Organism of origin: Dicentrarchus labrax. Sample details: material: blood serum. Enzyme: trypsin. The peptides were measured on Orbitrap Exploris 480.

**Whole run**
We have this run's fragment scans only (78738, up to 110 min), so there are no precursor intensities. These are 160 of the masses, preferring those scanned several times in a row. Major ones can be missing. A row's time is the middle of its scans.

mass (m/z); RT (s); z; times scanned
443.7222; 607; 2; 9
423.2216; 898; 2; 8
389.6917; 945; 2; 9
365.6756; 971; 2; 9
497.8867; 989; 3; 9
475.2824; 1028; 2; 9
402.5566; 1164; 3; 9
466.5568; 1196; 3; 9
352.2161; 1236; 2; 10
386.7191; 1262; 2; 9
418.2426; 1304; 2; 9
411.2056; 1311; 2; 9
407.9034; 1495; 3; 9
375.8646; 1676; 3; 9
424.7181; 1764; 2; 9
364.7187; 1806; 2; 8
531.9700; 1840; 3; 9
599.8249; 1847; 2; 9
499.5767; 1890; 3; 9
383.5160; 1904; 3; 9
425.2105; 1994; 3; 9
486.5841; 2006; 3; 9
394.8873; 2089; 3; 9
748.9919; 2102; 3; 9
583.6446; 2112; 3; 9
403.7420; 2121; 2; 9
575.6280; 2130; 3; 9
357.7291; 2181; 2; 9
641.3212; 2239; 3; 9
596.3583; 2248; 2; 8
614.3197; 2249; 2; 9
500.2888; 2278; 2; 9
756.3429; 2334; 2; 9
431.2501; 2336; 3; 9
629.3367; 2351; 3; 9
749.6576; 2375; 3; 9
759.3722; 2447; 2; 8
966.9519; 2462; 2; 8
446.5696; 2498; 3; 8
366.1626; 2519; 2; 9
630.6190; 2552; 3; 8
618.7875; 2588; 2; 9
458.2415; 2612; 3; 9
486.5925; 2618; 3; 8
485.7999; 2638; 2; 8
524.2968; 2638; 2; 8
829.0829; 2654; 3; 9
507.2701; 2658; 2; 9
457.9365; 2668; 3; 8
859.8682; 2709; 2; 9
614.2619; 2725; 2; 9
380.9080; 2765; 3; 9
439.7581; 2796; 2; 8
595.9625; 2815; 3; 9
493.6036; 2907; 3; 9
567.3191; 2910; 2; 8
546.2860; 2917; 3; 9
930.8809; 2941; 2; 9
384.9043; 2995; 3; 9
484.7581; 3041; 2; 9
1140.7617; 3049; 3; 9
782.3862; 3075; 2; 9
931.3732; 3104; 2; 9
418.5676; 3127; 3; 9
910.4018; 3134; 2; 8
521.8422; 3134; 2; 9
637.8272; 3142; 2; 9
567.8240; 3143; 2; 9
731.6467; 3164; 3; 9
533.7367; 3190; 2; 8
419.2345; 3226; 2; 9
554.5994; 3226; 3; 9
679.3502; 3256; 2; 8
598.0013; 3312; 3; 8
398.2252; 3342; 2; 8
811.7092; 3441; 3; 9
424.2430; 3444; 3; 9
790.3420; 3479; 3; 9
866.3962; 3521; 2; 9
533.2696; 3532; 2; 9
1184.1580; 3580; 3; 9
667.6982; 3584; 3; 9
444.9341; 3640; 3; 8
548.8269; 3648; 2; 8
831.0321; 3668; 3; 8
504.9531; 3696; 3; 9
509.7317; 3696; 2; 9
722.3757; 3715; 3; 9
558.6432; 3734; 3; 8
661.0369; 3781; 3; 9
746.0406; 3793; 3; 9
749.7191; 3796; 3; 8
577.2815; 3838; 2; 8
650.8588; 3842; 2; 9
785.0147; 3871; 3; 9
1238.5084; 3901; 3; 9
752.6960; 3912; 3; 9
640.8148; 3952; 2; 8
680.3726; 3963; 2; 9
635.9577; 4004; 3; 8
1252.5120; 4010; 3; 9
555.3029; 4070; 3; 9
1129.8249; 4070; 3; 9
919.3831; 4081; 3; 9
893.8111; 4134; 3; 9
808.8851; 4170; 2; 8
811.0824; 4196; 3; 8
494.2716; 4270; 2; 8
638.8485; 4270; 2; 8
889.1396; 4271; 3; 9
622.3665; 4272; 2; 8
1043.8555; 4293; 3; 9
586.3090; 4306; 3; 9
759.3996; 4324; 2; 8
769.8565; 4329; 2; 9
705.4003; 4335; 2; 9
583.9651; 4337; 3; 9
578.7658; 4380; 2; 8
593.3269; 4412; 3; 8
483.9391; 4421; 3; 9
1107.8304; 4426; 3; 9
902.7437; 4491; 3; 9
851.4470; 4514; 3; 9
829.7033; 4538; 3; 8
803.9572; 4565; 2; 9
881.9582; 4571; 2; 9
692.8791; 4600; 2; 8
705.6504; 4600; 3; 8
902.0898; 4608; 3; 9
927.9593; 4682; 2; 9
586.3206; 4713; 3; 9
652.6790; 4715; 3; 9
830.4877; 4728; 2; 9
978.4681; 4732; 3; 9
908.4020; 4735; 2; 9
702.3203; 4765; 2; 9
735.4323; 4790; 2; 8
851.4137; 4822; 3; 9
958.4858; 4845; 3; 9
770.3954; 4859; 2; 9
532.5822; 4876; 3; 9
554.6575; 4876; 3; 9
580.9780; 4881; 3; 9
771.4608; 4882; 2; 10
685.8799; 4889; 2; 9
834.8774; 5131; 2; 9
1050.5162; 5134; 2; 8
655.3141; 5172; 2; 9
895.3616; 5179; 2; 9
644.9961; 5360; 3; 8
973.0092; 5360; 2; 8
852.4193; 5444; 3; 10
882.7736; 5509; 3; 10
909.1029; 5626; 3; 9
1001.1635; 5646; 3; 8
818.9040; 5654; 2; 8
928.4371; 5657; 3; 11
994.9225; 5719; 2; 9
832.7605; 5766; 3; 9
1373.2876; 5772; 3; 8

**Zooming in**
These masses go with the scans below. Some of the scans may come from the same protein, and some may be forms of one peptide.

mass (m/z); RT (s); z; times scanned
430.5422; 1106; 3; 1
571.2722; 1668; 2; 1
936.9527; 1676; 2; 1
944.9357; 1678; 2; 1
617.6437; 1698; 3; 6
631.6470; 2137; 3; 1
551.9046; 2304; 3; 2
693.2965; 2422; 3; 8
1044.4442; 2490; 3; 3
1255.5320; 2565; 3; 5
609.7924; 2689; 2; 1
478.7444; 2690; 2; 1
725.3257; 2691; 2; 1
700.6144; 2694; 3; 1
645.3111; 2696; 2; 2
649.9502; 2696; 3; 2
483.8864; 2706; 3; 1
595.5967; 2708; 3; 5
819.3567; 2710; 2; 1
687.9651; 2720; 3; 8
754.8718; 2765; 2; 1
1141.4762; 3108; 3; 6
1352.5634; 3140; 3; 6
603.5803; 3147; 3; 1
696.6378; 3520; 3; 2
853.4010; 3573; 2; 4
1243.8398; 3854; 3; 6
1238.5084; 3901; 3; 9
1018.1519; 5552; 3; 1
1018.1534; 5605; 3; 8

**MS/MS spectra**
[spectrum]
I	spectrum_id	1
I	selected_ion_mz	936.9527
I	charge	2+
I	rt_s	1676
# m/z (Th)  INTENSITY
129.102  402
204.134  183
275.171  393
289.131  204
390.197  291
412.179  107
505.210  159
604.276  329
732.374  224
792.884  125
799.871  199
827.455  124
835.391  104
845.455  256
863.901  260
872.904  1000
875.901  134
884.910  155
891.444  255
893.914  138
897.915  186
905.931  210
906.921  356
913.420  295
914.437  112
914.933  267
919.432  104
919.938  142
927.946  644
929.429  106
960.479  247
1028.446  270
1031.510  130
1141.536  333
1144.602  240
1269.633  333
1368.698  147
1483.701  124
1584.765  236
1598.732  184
Assignments:
129.10: y1-H2O
204.13: y2
275.17: y3
289.13: b2
390.20: y4
505.21: b4
604.28: b5
732.37: b6
792.88: y15²⁺
799.87: b14²⁺
835.39: b15²⁺
845.46: b7
863.90: b16²⁺
872.90: y16²⁺
913.42: y9
927.95: precursor-H2O²⁺
960.48: b8
1028.45: y10
1031.51: b9
1141.54: y11
1144.60: b10
1269.63: y12
1368.70: y13
1483.70: b13
1584.77: y15
1598.73: b14
What it could be:
1) KC[Carbamidomethyl]SEVKIDAITTDDAGK plus a sodium ion in place of a proton (+21.982 Da), site not determined (probable, 90%)

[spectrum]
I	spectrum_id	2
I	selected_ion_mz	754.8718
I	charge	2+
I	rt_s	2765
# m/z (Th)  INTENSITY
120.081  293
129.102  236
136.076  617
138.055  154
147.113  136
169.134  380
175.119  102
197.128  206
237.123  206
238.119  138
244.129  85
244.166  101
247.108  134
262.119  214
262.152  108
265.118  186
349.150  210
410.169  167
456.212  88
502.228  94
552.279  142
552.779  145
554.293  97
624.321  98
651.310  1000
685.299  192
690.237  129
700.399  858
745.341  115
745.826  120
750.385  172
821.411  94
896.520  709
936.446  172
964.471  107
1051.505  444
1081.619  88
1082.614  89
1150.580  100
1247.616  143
Assignments:
120.08: imm F
129.10: y1-H2O
136.08: imm Y
147.11: y1
244.13: internal VSG
244.17: y2
262.12: b2
624.32: y12²⁺
964.47: y9
1051.51: y10
1150.58: y11
1247.62: y12
What it could be:
1) FNPVSGEVNGTYPK (probable, 90%)

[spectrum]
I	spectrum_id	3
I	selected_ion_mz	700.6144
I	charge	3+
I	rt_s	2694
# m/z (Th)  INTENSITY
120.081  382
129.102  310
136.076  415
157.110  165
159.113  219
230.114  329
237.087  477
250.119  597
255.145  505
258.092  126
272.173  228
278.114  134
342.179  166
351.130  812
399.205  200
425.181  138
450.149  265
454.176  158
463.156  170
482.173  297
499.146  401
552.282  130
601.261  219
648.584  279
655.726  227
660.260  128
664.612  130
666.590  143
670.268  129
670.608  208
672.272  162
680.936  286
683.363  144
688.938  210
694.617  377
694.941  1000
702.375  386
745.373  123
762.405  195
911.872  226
Assignments:
120.08: imm F
136.08: imm Y
157.11: y1-H2O
250.12: a2
255.15: y2-NH3
272.17: y2
278.11: b2
425.18: b3
552.28: y10²⁺
694.62: precursor-H2O³⁺
694.94: precursor-NH3³⁺
745.37: y7-NH3
762.41: y7
911.87: y16²⁺
What it could be:
1) NYFMGC[Carbamidomethyl]ADFGHGGGYRPR, carrying a calcium ion in place of two protons (+37.947 Da) at an undetermined site (uncertain, 40%)

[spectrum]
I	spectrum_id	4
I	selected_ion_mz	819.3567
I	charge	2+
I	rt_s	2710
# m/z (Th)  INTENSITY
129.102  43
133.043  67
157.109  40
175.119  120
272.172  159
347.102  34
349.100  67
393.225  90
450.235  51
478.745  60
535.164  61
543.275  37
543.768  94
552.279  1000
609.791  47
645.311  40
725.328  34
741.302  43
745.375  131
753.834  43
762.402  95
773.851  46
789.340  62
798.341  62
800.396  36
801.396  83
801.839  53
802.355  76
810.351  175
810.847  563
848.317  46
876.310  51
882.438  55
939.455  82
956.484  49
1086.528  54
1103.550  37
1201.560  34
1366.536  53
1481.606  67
Assignments:
133.04: imm C(cam)
157.11: y1-H2O
175.12: y1
272.17: y2
347.10: internal C[Carbamidomethyl]AD
349.10: b3
450.24: y8²⁺
478.75: y9²⁺
535.16: b5
543.77: y10-NH3²⁺
552.28: y10²⁺
609.79: y11²⁺
645.31: y12²⁺
725.33: y13²⁺
745.38: y7-NH3
753.83: y14²⁺
762.40: y7
810.35: precursor-H2O²⁺
810.85: precursor-NH3²⁺
848.32: a8
876.31: b8
882.44: y8-NH3
939.46: y9-NH3
956.48: y9
1086.53: y10-NH3
1103.55: y10
1201.56: y11-NH3
1366.54: b13
What it could be:
1) MGC[Carbamidomethyl]ADFGHGGGYRPR (secure, 99%)

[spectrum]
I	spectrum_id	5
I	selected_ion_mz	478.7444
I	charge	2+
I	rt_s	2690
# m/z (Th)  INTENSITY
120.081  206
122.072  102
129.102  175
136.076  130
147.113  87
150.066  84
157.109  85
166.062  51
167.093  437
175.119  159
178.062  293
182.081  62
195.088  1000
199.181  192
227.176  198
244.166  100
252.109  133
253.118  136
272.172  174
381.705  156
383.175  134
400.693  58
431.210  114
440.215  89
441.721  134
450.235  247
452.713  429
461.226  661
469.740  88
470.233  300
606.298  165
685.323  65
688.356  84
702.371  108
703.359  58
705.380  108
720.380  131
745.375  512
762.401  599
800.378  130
Against scan 4, the neutral mass is about 681.22 Da lighter. Recurring here: that scan's y1, y2, y7 and y8²⁺. Shifted by that mass: scan 4's b8 to 195.09 (b2 here), b13 to 685.32 (b7 here).
Assignments:
136.08: imm Y
157.11: y1-H2O
167.09: a2
175.12: y1
195.09: b2
252.11: b3
272.17: y2
381.71: y7²⁺
383.18: b8-NH3²⁺
441.72: y8-NH3²⁺
450.24: y8²⁺
469.74: precursor-H2O²⁺
470.23: precursor-NH3²⁺
685.32: b7
688.36: y6-NH3
705.38: y6
745.38: y7-NH3
762.40: y7
What it could be:
1) GHGGGYRPR (secure, 99%)

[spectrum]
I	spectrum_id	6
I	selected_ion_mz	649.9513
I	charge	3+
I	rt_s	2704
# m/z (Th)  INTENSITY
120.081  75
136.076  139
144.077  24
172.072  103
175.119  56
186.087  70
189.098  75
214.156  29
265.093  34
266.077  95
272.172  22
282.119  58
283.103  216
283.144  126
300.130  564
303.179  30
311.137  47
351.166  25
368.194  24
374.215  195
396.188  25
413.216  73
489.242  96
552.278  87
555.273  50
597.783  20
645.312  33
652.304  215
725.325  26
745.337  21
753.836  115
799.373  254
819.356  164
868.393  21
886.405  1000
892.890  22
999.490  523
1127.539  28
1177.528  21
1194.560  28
Compared with scan 4, the neutral mass is about 310.13 Da heavier. Recurring here: that scan's y1, y2, y10²⁺, y12²⁺, y13²⁺ and y14²⁺.
Assignments:
120.08: imm F
136.08: imm Y
175.12: y1
272.17: y2
283.14: a2
311.14: b2
552.28: y10²⁺
645.31: y12²⁺
725.33: y13²⁺
753.84: y14²⁺
819.36: y15²⁺
892.89: y16²⁺
What it could be:
1) YFMGC[Carbamidomethyl]ADFGHGGGYRPR (secure, 99%)

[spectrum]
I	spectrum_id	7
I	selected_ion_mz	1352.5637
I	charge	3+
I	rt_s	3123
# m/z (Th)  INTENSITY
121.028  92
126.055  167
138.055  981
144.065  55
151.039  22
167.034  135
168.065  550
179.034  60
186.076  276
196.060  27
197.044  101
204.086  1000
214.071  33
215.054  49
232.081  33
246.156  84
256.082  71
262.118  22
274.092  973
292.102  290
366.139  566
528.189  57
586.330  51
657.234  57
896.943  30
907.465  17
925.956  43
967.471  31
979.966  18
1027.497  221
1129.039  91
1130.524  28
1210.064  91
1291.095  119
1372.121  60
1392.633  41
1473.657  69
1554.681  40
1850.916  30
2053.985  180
Assignments:
138.06: HexNAc fragment
144.07: HexNAc fragment
168.07: HexNAc-2H2O
186.08: HexNAc-H2O
204.09: HexNAc
246.16: y2
262.12: b2
274.09: NeuAc-H2O
292.10: NeuAc
366.14: HexHexNAc
528.19: Hex2HexNAc
586.33: y5
657.23: HexHexNAcNeuAc
907.47: y8
925.96: Y0²⁺
1027.50: Y1²⁺
1129.04: Y2²⁺
1210.06: Y3²⁺
1291.10: Y4²⁺
1372.12: Y5²⁺
1850.92: Y0
2053.99: Y1
What it could be:
1) FNPVSGEVN[Glycan:HexNAc4Hex5NeuAc2]GTYPKDAR (probable, 90%)

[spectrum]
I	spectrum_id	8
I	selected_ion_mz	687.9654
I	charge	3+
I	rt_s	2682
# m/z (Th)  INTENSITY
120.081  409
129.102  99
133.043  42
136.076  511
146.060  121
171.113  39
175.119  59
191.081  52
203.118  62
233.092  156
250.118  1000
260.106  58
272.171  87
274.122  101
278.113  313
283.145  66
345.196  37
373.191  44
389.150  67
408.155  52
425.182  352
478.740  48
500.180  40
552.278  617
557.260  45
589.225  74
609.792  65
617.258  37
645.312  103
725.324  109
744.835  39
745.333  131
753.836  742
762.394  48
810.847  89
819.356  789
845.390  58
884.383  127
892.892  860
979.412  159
Against scan 6, the neutral mass is about 114.04 Da heavier. Shared peaks include that scan's y1, y2, y10²⁺, y12²⁺, y13²⁺, y14²⁺, y15²⁺ and y16²⁺. Moved by the same mass: that scan's b2 to 425.18 (b3 here).
Assignments:
120.08: imm F
133.04: imm C(cam)
136.08: imm Y
175.12: y1
250.12: a2
272.17: y2
278.11: b2
373.19: y7-NH3²⁺
408.16: b3-NH3
425.18: b3
478.74: y9²⁺
552.28: y10²⁺
609.79: y11²⁺
645.31: y12²⁺
725.32: y13²⁺
744.84: y14-H2O²⁺
753.84: y14²⁺
762.39: y7
810.85: y15-NH3²⁺
819.36: y15²⁺
884.38: y16-NH3²⁺
892.89: y16²⁺
What it could be:
1) NYFMGC[Carbamidomethyl]ADFGHGGGYRPR (secure, 99%)

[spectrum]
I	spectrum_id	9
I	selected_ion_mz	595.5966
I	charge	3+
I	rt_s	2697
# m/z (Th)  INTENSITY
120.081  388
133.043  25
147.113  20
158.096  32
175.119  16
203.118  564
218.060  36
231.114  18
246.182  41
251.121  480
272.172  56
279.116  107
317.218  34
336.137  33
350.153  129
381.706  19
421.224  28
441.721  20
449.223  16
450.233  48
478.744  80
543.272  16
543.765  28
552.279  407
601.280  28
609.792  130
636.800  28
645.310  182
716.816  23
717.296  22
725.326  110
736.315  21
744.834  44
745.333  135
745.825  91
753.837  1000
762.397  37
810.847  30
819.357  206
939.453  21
Compared with scan 4, this peptide measures about 147.07 Da heavier. Shared peaks include scan 4's y7, y8²⁺, y9²⁺, y10²⁺, y11²⁺, y12²⁺, y13²⁺ and y14²⁺.
Assignments:
120.08: imm F
133.04: imm C(cam)
175.12: y1
218.06: internal GC[Carbamidomethyl]
251.12: a2
272.17: y2
279.12: b2
336.14: b3
381.71: y7²⁺
441.72: y8-NH3²⁺
450.23: y8²⁺
478.74: y9²⁺
543.77: y10-NH3²⁺
552.28: y10²⁺
601.28: y11-NH3²⁺
609.79: y11²⁺
636.80: y12-NH3²⁺
645.31: y12²⁺
716.82: y13-NH3²⁺
725.33: y13²⁺
744.83: y14-H2O²⁺
753.84: y14²⁺
762.40: y7
810.85: y15-NH3²⁺
819.36: y15²⁺
939.45: y9-NH3
What it could be:
1) FMGC[Carbamidomethyl]ADFGHGGGYRPR (secure, 99%)

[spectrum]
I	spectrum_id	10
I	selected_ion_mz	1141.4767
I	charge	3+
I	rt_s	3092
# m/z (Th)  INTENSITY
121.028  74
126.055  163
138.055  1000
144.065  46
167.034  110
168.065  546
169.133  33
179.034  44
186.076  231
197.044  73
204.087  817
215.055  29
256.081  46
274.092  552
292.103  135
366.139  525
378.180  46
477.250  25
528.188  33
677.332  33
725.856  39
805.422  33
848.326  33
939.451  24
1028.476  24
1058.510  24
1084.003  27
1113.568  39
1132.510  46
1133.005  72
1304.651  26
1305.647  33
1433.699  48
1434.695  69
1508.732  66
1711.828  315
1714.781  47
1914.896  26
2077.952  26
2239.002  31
Assignments: -
What it could be: none found

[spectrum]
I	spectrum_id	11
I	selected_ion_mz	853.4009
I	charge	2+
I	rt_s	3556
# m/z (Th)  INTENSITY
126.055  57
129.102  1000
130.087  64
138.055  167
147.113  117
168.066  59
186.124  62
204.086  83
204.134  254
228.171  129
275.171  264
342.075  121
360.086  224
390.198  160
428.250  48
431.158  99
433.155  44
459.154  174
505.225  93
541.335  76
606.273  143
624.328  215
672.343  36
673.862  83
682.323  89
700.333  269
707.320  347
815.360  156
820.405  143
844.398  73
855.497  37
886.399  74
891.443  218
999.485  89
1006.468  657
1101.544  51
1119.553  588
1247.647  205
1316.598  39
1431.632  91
Against scan 1, the neutral mass is about 167.10 Da lighter. The peaks in common include scan 1's y2, y3 and y4. Shifted by that mass: that scan's b13 to 1316.60 (b12 here), b14 to 1431.63 (b13 here).
Assignments:
129.10: y1-H2O
130.09: y1-NH3
147.11: y1
186.12: y2-H2O
204.13: y2
228.17: internal VK
275.17: y3
342.08: b3-H2O
360.09: b3
390.20: y4
428.25: internal KIDA
431.16: a4
433.16: internal TTDD
459.15: b4
505.23: y5
606.27: y6
624.33: y12²⁺
672.34: a6
673.86: y13²⁺
682.32: b6-H2O
700.33: b6
707.32: y7
815.36: b7
820.41: y8
844.40: precursor-H2O²⁺
886.40: b8
891.44: y9
999.49: b9
1006.47: y10
1101.54: y11-H2O
1119.55: y11
1247.65: y12
1316.60: b12
1431.63: b13
What it could be:
1) C[Pyro-carbamidomethyl]SEVKIDAITTDDAGK (favoured, 70%)

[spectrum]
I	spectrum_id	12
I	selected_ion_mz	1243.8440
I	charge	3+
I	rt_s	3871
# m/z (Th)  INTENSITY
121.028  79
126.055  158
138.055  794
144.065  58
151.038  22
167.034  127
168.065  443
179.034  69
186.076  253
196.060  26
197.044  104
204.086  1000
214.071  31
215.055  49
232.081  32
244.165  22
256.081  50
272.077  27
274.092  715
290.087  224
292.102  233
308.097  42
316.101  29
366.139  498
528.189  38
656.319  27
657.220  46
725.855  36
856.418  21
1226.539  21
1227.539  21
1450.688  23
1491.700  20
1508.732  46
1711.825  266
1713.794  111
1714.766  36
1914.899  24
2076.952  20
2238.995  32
Assignments: -
What it could be: no confident match

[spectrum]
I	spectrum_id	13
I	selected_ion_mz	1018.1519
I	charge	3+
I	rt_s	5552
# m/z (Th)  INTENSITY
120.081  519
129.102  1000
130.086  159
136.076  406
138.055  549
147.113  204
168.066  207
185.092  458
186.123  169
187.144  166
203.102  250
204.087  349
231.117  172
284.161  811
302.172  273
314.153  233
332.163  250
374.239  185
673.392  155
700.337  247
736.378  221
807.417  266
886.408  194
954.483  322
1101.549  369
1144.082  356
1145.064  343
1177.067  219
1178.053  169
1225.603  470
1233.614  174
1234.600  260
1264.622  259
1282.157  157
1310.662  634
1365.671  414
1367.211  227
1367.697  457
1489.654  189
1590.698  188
Assignments:
120.08: imm F
136.08: imm Y
700.34: b6
736.38: y6
807.42: y7
886.41: b8
954.48: y8
1101.55: y9
1177.07: y21²⁺
1233.61: y22²⁺
1264.62: y10
1365.67: y11
What it could be:
1) C[Pyro-carbamidomethyl]SEVKIDAITTDDAGKTYFFAGPIYMR (outside chance, 35%)

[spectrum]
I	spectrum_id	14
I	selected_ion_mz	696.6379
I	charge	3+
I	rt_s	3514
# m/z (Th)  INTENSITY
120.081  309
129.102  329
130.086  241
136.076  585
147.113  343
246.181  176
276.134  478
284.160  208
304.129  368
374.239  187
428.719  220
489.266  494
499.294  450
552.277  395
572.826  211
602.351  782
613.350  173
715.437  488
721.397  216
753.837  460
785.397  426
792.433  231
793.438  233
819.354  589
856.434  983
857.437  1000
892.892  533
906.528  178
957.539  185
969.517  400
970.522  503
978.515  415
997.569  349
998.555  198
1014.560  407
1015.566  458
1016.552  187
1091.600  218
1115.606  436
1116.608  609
Assignments:
120.08: imm F
136.08: imm Y
276.13: a2
304.13: b2
552.28: y10²⁺
753.84: y14²⁺
819.35: y15²⁺
892.89: y16²⁺
What it could be:
1) [Delta:H(2)C(2)]-NYFMGC[Carbamidomethyl]ADFGHGGGYRPR (outside chance, 35%)

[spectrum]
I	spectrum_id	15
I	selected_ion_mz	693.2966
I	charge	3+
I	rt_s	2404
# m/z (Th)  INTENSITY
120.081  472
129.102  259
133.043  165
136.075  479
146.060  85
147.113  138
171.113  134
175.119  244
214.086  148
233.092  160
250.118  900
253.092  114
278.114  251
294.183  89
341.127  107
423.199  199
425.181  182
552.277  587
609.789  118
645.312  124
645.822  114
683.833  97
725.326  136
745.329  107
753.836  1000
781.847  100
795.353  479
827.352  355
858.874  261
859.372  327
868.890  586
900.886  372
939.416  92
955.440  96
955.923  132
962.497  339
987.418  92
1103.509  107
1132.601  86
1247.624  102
Against scan 8, this peptide measures about 15.99 Da heavier. Shared peaks include that scan's b2, b3, y1, y10²⁺, y11²⁺, y12²⁺, y13²⁺ and y14²⁺. Moved by the same mass, divided by the ion's charge: scan 8's y15²⁺ to 827.35, y16²⁺ to 900.89.
Assignments:
120.08: imm F
133.04: imm C(cam)
136.08: imm Y
175.12: y1
250.12: a2
278.11: b2
425.18: b3
552.28: y10²⁺
609.79: y11²⁺
645.31: y12²⁺
725.33: y13²⁺
745.33: y14-NH3²⁺
753.84: y14²⁺
795.35: y15-CH4SO²⁺
827.35: y15²⁺
868.89: y16-CH4SO²⁺
900.89: y16²⁺
What it could be:
1) NYFM[Oxidation]GC[Carbamidomethyl]ADFGHGGGYRPR (probable, 90%)

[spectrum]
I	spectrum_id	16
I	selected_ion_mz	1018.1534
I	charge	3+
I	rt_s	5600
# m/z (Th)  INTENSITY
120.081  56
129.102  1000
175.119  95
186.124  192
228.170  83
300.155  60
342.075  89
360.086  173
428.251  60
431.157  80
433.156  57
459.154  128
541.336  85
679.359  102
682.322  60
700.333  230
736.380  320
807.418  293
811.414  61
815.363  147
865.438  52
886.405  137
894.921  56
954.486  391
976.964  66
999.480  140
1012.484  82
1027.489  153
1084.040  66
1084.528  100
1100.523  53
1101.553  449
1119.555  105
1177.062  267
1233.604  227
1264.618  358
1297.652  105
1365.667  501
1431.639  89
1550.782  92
Assignments:
120.08: imm F
175.12: y1
186.12: internal GK
228.17: internal VK
300.16: internal IDA
342.08: b3-H2O
360.09: b3
428.25: internal KIDA
431.16: a4
433.16: internal TTDD
459.15: b4
679.36: y5
682.32: b6-H2O
700.33: b6
736.38: y6
807.42: y7
811.41: y14²⁺
815.36: b7
886.41: b8
894.92: b17²⁺
954.49: y8
976.96: y17²⁺
999.48: b9
1012.48: precursor-NH3³⁺
1027.49: y18²⁺
1084.53: y9-NH3
1100.52: b10
1101.55: y9
1119.56: y20²⁺
1177.06: y21²⁺
1233.60: y22²⁺
1264.62: y10
1297.65: y23²⁺
1365.67: y11
1431.64: b13
1550.78: y13
What it could be:
1) C[Pyro-carbamidomethyl]SEVKIDAITTDDAGKTYFFAGPIYMR (favoured, 70%)

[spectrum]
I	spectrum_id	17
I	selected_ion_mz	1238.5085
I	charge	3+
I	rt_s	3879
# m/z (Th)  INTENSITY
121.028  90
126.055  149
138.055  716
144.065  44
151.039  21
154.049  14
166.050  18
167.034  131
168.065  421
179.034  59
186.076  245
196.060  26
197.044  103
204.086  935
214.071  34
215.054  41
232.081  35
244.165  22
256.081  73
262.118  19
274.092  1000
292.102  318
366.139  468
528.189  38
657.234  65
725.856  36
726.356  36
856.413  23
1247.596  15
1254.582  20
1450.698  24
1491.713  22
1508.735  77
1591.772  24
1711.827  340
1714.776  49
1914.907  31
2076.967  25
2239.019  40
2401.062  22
Assignments: -
What it could be: no peptide assigned

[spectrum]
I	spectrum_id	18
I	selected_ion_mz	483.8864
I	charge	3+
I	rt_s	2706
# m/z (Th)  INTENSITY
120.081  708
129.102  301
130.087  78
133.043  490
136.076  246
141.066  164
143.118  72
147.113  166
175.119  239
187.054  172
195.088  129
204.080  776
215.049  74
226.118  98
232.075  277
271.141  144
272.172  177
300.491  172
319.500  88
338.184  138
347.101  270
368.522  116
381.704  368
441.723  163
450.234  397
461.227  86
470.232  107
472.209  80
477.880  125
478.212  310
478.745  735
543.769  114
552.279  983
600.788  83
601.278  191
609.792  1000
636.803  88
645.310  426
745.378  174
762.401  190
Relative to scan 4, the neutral mass is about 188.06 Da lighter. Recurring here: that scan's y1, y2, y7, y8²⁺, y9²⁺, y10²⁺, y11²⁺ and y12²⁺. Moved by the same mass: scan 4's b5 to 347.10 (b3 here).
Assignments:
120.08: imm F
133.04: a1
136.08: imm Y
175.12: y1
195.09: internal GH
204.08: a2
232.08: b2
272.17: y2
347.10: b3
368.52: y10³⁺
381.70: y7²⁺
441.72: y8-NH3²⁺
450.23: y8²⁺
470.23: y9-NH3²⁺
477.88: precursor-H2O³⁺
478.21: precursor-NH3³⁺
478.75: y9²⁺
543.77: y10-NH3²⁺
552.28: y10²⁺
600.79: y11-H2O²⁺
601.28: y11-NH3²⁺
609.79: y11²⁺
636.80: y12-NH3²⁺
645.31: y12²⁺
745.38: y7-NH3
762.40: y7
What it could be:
1) C[Carbamidomethyl]ADFGHGGGYRPR (secure, 99%)

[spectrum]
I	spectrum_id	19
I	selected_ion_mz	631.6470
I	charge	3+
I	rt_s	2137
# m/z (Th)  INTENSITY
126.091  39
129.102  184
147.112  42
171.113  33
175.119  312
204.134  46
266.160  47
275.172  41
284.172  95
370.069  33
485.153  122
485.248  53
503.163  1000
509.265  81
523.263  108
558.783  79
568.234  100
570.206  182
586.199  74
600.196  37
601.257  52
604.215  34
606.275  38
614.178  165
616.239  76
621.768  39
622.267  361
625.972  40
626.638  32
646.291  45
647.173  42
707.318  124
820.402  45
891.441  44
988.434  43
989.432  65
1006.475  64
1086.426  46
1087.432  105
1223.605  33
Assignments:
129.10: y1-H2O
147.11: y1
171.11: b1
204.13: y2
275.17: y3
606.28: y6
625.97: precursor-NH3³⁺
646.29: b5
707.32: y7
820.40: y8
891.44: y9
989.43: y10-NH3
1006.48: y10
What it could be:
1) [Acetyl]-KC[Carbamidomethyl]SEVKIDAITTDDAGK (outside chance, 35%)

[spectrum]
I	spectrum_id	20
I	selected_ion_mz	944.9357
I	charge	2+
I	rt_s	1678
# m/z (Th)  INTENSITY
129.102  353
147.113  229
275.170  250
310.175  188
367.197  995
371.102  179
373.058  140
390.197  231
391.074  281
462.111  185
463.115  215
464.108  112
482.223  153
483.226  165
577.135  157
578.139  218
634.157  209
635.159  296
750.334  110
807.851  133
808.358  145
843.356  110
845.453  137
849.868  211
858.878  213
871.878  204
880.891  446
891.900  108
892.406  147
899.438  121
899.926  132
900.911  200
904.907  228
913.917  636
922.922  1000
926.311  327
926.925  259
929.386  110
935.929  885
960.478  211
Assignments: -
What it could be: not identified

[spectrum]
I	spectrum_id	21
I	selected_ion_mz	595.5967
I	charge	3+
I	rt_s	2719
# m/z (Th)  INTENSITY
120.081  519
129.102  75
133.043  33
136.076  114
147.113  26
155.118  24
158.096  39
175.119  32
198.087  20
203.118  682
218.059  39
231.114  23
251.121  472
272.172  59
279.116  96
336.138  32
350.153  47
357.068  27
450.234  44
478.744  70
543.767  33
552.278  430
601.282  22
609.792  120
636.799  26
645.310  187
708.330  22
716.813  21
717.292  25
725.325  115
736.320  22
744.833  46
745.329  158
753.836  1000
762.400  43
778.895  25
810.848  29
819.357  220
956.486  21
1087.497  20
The same precursor as scan 9 and at about the same time. Recurring here: scan 9's y8²⁺, y9²⁺, y10²⁺, y11²⁺, y12²⁺, y13²⁺, y14²⁺ and y15²⁺.
Assignments:
120.08: imm F
133.04: imm C(cam)
136.08: imm Y
175.12: y1
218.06: internal GC[Carbamidomethyl]
251.12: a2
272.17: y2
279.12: b2
336.14: b3
450.23: y8²⁺
478.74: y9²⁺
543.77: y10-NH3²⁺
552.28: y10²⁺
601.28: y11-NH3²⁺
609.79: y11²⁺
636.80: y12-NH3²⁺
645.31: y12²⁺
716.81: y13-NH3²⁺
725.33: y13²⁺
744.83: y14-H2O²⁺
745.33: y14-NH3²⁺
753.84: y14²⁺
762.40: y7
810.85: y15-NH3²⁺
819.36: y15²⁺
956.49: y9
What it could be:
1) FMGC[Carbamidomethyl]ADFGHGGGYRPR (secure, 99%)

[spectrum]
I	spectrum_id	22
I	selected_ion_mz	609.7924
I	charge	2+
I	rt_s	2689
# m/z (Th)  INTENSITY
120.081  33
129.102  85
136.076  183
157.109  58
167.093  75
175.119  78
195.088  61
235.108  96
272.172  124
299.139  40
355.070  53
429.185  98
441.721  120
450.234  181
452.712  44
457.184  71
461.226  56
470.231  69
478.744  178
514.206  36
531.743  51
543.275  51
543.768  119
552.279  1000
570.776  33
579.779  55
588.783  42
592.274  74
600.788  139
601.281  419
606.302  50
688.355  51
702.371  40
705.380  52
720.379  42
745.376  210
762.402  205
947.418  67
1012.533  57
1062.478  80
Compared with scan 18, this peptide measures about 231.07 Da lighter. Recurring here: scan 18's y1, y2, y7, y8²⁺, y9²⁺ and y10²⁺.
Assignments:
120.08: imm F
136.08: imm Y
157.11: y1-H2O
167.09: internal GH-CO
175.12: y1
195.09: internal GH
235.11: a2
272.17: y2
429.19: a4
441.72: y8-NH3²⁺
450.23: y8²⁺
457.18: b4
470.23: y9-NH3²⁺
478.74: y9²⁺
514.21: b5
543.77: y10-NH3²⁺
552.28: y10²⁺
600.79: precursor-H2O²⁺
601.28: precursor-NH3²⁺
688.36: y6-NH3
705.38: y6
745.38: y7-NH3
762.40: y7
947.42: b9
What it could be:
1) DFGHGGGYRPR (secure, 99%)

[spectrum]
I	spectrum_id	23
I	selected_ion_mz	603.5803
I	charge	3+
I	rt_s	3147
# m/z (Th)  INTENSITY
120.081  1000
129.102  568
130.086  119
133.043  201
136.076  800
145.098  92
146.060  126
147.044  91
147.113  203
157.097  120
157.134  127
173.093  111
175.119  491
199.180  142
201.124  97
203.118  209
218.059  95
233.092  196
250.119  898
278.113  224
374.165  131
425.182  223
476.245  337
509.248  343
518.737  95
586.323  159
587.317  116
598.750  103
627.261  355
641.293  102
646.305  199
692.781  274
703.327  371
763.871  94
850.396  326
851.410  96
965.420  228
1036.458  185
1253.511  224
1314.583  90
Against scan 8, the neutral mass is about 253.16 Da lighter. Recurring here: that scan's b2, b3 and y1. Moved by the same mass, divided by the ion's charge: scan 8's y7 to 509.25 (y5 here), y12²⁺ to 518.74 (y10²⁺ here), y13²⁺ to 598.75 (y11²⁺ here), y14²⁺ to 627.26 (y12²⁺ here), y15²⁺ to 692.78 (y13²⁺ here).
Assignments:
120.08: imm F
133.04: imm C(cam)
136.08: imm Y
175.12: y1
218.06: internal GC[Carbamidomethyl]
250.12: a2
278.11: b2
425.18: b3
509.25: y5
518.74: y10²⁺
598.75: y11²⁺
627.26: y12²⁺
646.31: y6
692.78: y13²⁺
703.33: y7
850.40: y8
965.42: y9
1036.46: y10
1253.51: y12
What it could be:
1) NYFMGC[Carbamidomethyl]ADFGHGGGYR (secure, 99%)

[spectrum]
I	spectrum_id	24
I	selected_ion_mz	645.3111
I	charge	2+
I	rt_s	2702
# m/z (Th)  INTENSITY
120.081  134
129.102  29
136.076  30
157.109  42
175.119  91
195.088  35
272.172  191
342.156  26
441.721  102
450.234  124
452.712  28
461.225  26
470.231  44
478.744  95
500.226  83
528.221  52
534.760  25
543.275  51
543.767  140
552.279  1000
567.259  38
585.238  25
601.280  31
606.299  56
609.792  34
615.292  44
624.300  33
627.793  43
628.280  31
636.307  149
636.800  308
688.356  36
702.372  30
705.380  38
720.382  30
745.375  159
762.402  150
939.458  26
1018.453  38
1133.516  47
Compared with scan 22, the neutral mass is about 71.04 Da heavier. The peaks in common include scan 22's y1, y2, y6, y7, y8²⁺, y9²⁺ and y10²⁺. Moved by the same mass: that scan's b4 to 528.22 (b5 here), b5 to 585.24 (b6 here), b9 to 1018.45 (b10 here).
Assignments:
120.08: imm F
136.08: imm Y
157.11: y1-H2O
175.12: y1
195.09: internal GH
272.17: y2
342.16: internal FGH
441.72: y8-NH3²⁺
450.23: y8²⁺
470.23: y9-NH3²⁺
478.74: y9²⁺
500.23: a5
528.22: b5
543.77: y10-NH3²⁺
552.28: y10²⁺
585.24: b6
601.28: y11-NH3²⁺
609.79: y11²⁺
636.31: precursor-H2O²⁺
636.80: precursor-NH3²⁺
688.36: y6-NH3
705.38: y6
745.38: y7-NH3
762.40: y7
939.46: y9-NH3
1018.45: b10
What it could be:
1) ADFGHGGGYRPR (secure, 99%)

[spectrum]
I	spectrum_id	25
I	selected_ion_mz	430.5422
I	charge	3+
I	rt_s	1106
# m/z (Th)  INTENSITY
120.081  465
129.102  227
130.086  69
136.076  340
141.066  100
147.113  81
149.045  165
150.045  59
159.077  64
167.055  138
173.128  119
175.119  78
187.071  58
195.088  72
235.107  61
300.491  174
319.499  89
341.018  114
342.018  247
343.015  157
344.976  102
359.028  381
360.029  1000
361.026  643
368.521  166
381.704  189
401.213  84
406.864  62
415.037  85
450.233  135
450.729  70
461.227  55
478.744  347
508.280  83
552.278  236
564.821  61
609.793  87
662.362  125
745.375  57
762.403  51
Same neutral mass as scan 24, at another charge, but 27 min earlier. The peaks in common include scan 24's y1, y7, y8²⁺, y9²⁺, y10²⁺ and y11²⁺.
Assignments:
120.08: imm F
136.08: imm Y
159.08: a2
175.12: y1
187.07: b2
319.50: y9³⁺
368.52: y10³⁺
381.70: y7²⁺
406.86: y11³⁺
450.23: y8²⁺
478.74: y9²⁺
552.28: y10²⁺
609.79: y11²⁺
745.38: y7-NH3
762.40: y7
What it could be:
1) ADFGHGGGYRPR (secure, 99%)

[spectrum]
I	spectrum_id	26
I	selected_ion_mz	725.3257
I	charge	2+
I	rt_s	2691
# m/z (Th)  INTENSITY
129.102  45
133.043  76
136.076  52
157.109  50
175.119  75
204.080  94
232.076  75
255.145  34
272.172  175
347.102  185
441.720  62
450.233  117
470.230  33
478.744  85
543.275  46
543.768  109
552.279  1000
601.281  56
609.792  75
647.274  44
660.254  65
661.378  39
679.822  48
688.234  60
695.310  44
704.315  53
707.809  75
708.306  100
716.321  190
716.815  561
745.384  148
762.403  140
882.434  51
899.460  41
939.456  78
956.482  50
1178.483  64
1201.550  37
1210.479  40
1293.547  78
The same neutral mass as scan 18, at another charge and at about the same time. Recurring here: that scan's b3, y1, y2, y7, y8²⁺, y9²⁺, y10²⁺ and y11²⁺.
Assignments:
133.04: a1
136.08: imm Y
157.11: y1-H2O
175.12: y1
204.08: a2
232.08: b2
255.15: y2-NH3
272.17: y2
347.10: b3
441.72: y8-NH3²⁺
450.23: y8²⁺
470.23: y9-NH3²⁺
478.74: y9²⁺
543.77: y10-NH3²⁺
552.28: y10²⁺
601.28: y11-NH3²⁺
609.79: y11²⁺
716.32: precursor-H2O²⁺
716.82: precursor-NH3²⁺
762.40: y7
882.43: y8-NH3
899.46: y8
939.46: y9-NH3
956.48: y9
1178.48: b11
1201.55: y11-NH3
What it could be:
1) C[Carbamidomethyl]ADFGHGGGYRPR (secure, 99%)

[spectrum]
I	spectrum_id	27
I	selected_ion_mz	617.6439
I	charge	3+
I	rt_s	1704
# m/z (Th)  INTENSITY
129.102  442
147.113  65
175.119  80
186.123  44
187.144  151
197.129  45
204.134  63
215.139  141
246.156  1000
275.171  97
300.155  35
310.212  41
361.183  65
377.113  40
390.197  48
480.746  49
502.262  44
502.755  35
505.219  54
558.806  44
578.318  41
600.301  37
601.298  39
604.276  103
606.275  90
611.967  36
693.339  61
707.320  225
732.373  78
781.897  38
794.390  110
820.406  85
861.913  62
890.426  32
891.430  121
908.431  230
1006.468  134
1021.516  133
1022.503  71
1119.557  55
Compared with scan 1, the neutral mass is about 21.98 Da lighter. Recurring here: scan 1's b5, b6, y2, y3 and y4. Moved by the same mass, divided by the ion's charge: that scan's y9 to 891.43, y10 to 1006.47, y11 to 1119.56, y15²⁺ to 781.90, y16²⁺ to 861.91.
Assignments:
129.10: y1-H2O
147.11: y1
186.12: y2-H2O
204.13: y2
275.17: y3
300.16: internal IDA
377.11: internal C[Carbamidomethyl]SE
390.20: y4
480.75: b8²⁺
505.22: y5
604.28: b5
606.28: y6
611.97: precursor-NH3³⁺
707.32: y7
732.37: b6
781.90: y15²⁺
820.41: y8
861.91: y16²⁺
891.43: y9
1006.47: y10
1119.56: y11
What it could be:
1) KC[Carbamidomethyl]SEVKIDAITTDDAGK (secure, 99%)

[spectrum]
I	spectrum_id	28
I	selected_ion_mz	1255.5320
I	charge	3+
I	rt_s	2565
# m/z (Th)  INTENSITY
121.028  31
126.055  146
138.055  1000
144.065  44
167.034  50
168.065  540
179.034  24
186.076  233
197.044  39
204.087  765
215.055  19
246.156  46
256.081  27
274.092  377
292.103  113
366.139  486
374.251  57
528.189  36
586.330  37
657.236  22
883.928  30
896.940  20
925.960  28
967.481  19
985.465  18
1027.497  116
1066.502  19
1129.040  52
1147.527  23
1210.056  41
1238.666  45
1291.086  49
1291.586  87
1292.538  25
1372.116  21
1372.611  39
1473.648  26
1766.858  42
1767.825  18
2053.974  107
Assignments: -
What it could be: unassigned

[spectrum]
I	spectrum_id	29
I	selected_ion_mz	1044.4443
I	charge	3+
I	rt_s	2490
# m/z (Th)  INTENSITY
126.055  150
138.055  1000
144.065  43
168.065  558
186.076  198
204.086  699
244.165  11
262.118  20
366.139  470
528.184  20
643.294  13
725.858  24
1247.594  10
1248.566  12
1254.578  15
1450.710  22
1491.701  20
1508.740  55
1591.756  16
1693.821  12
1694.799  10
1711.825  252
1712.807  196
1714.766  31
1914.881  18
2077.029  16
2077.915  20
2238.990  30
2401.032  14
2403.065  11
Assignments: -
What it could be: no confident match

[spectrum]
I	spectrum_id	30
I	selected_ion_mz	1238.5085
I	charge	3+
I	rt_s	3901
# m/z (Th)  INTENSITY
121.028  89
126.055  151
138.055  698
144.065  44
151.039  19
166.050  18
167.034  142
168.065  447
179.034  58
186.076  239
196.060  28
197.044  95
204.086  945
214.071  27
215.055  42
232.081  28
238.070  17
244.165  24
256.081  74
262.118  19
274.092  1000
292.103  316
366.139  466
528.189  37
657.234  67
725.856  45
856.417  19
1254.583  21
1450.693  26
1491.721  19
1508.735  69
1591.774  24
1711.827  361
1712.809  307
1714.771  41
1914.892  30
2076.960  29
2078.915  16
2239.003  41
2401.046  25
Assignments: -
What it could be: no confident match

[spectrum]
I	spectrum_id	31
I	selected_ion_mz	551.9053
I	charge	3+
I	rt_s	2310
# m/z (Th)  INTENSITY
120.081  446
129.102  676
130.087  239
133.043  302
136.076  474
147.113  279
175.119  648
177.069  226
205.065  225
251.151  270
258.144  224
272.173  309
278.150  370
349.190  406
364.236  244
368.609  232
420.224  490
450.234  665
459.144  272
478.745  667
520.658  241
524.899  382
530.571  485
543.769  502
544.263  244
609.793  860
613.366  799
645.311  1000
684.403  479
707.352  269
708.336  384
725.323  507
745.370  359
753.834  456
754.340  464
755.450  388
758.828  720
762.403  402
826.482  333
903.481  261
Compared with scan 4, this peptide measures about 16.00 Da heavier. Shared peaks include that scan's y2, y7, y8²⁺, y9²⁺, y11²⁺, y12²⁺, y13²⁺ and y14²⁺.
Assignments:
120.08: imm F
133.04: imm C(cam)
136.08: imm Y
175.12: y1
177.07: a2
205.07: b2
272.17: y2
450.23: y8²⁺
478.75: y9²⁺
530.57: precursor-CH4SO³⁺
543.77: y10-NH3²⁺
609.79: y11²⁺
645.31: y12²⁺
725.32: y13²⁺
745.37: y7-NH3
753.83: y14²⁺
754.34: y14²⁺ 13C
762.40: y7
What it could be:
1) M[Oxidation]GC[Carbamidomethyl]ADFGHGGGYRPR (secure, 99%)

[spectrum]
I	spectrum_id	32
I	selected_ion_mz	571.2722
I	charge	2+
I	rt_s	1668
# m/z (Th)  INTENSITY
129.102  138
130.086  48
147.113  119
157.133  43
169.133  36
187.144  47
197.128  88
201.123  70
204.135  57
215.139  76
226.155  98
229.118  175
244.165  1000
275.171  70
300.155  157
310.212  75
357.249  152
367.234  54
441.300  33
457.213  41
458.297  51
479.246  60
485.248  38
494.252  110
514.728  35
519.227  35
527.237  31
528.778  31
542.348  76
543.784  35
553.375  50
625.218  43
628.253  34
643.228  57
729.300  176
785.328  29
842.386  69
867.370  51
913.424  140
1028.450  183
Relative to scan 1, the neutral mass is about 731.36 Da lighter. Recurring here: scan 1's y2, y3, y9 and y10. Moved by the same mass: that scan's b8 to 229.12 (b2 here), b9 to 300.16 (b3 here), b14 to 867.37 (b8 here).
Assignments:
129.10: y1-H2O
130.09: y1-NH3
147.11: y1
201.12: a2
204.14: y2
229.12: b2
275.17: y3
300.16: b3
457.21: y9²⁺
514.73: y10²⁺
628.25: y6
729.30: y7
842.39: y8
867.37: b8
913.42: y9
1028.45: y10
What it could be:
1) IDAITTDDAGK + a sodium ion in place of a proton (+21.982 Da) (site open) (probable, 90%)

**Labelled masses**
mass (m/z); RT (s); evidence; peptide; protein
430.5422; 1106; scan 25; ADFGHGGGYRPR; hpxb
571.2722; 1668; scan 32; IDAITTDDAGK + a sodium ion in place of a proton (+21.982 Da) (site open); hpxb
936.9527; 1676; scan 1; KC[Carbamidomethyl]SEVKIDAITTDDAGK with a sodium ion in place of a proton (+21.982 Da) (unlocalised); hpxb
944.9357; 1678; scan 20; unknown; -
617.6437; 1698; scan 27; KC[Carbamidomethyl]SEVKIDAITTDDAGK; hpxb
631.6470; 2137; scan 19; [Acetyl]-KC[Carbamidomethyl]SEVKIDAITTDDAGK (only a guess); hpxb, if the peptide is right
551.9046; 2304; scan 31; M[Oxidation]GC[Carbamidomethyl]ADFGHGGGYRPR; hpxb
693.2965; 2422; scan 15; NYFM[Oxidation]GC[Carbamidomethyl]ADFGHGGGYRPR; hpxb
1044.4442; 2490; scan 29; unknown; -
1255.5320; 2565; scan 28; unknown; -
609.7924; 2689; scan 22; DFGHGGGYRPR; hpxb
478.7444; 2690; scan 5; GHGGGYRPR; hpxb
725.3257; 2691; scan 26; C[Carbamidomethyl]ADFGHGGGYRPR; hpxb
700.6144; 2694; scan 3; NYFMGC[Carbamidomethyl]ADFGHGGGYRPR plus a calcium ion in place of two protons (+37.947 Da), site not determined (only a guess); hpxb, if the peptide is right
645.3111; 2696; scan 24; ADFGHGGGYRPR; hpxb
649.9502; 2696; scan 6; YFMGC[Carbamidomethyl]ADFGHGGGYRPR; hpxb
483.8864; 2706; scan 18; C[Carbamidomethyl]ADFGHGGGYRPR; hpxb
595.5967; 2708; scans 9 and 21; FMGC[Carbamidomethyl]ADFGHGGGYRPR; hpxb
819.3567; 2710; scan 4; MGC[Carbamidomethyl]ADFGHGGGYRPR; hpxb
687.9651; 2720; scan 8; NYFMGC[Carbamidomethyl]ADFGHGGGYRPR; hpxb
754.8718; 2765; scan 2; FNPVSGEVNGTYPK; hpxb
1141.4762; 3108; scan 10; unknown; -
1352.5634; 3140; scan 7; FNPVSGEVN[Glycan:HexNAc4Hex5NeuAc2]GTYPKDAR; hpxb
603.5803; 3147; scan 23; NYFMGC[Carbamidomethyl]ADFGHGGGYR; hpxb
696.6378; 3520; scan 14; [Delta:H(2)C(2)]-NYFMGC[Carbamidomethyl]ADFGHGGGYRPR (only a guess); hpxb, if the peptide is right
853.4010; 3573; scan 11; C[Pyro-carbamidomethyl]SEVKIDAITTDDAGK (uncertain); hpxb, if the peptide is right
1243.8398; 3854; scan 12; unknown; -
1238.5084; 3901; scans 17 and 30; unknown; -
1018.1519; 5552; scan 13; C[Pyro-carbamidomethyl]SEVKIDAITTDDAGKTYFFAGPIYMR (only a guess); hpxb, if the peptide is right
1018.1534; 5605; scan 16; C[Pyro-carbamidomethyl]SEVKIDAITTDDAGKTYFFAGPIYMR (uncertain); hpxb, if the peptide is right

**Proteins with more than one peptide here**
- Scans 1, 2, 4, 5, 6, 7, 8, 9, 15, 18, 21, 22, 23, 24, 25, 26, 27, 31 and 32: 13 peptides of Hemopexin (hpxb, A0A8C4HWD1). These scans cover residues 225-276 of its 449 residues. Scans 3, 11, 13, 14, 16 and 19 may belong here too.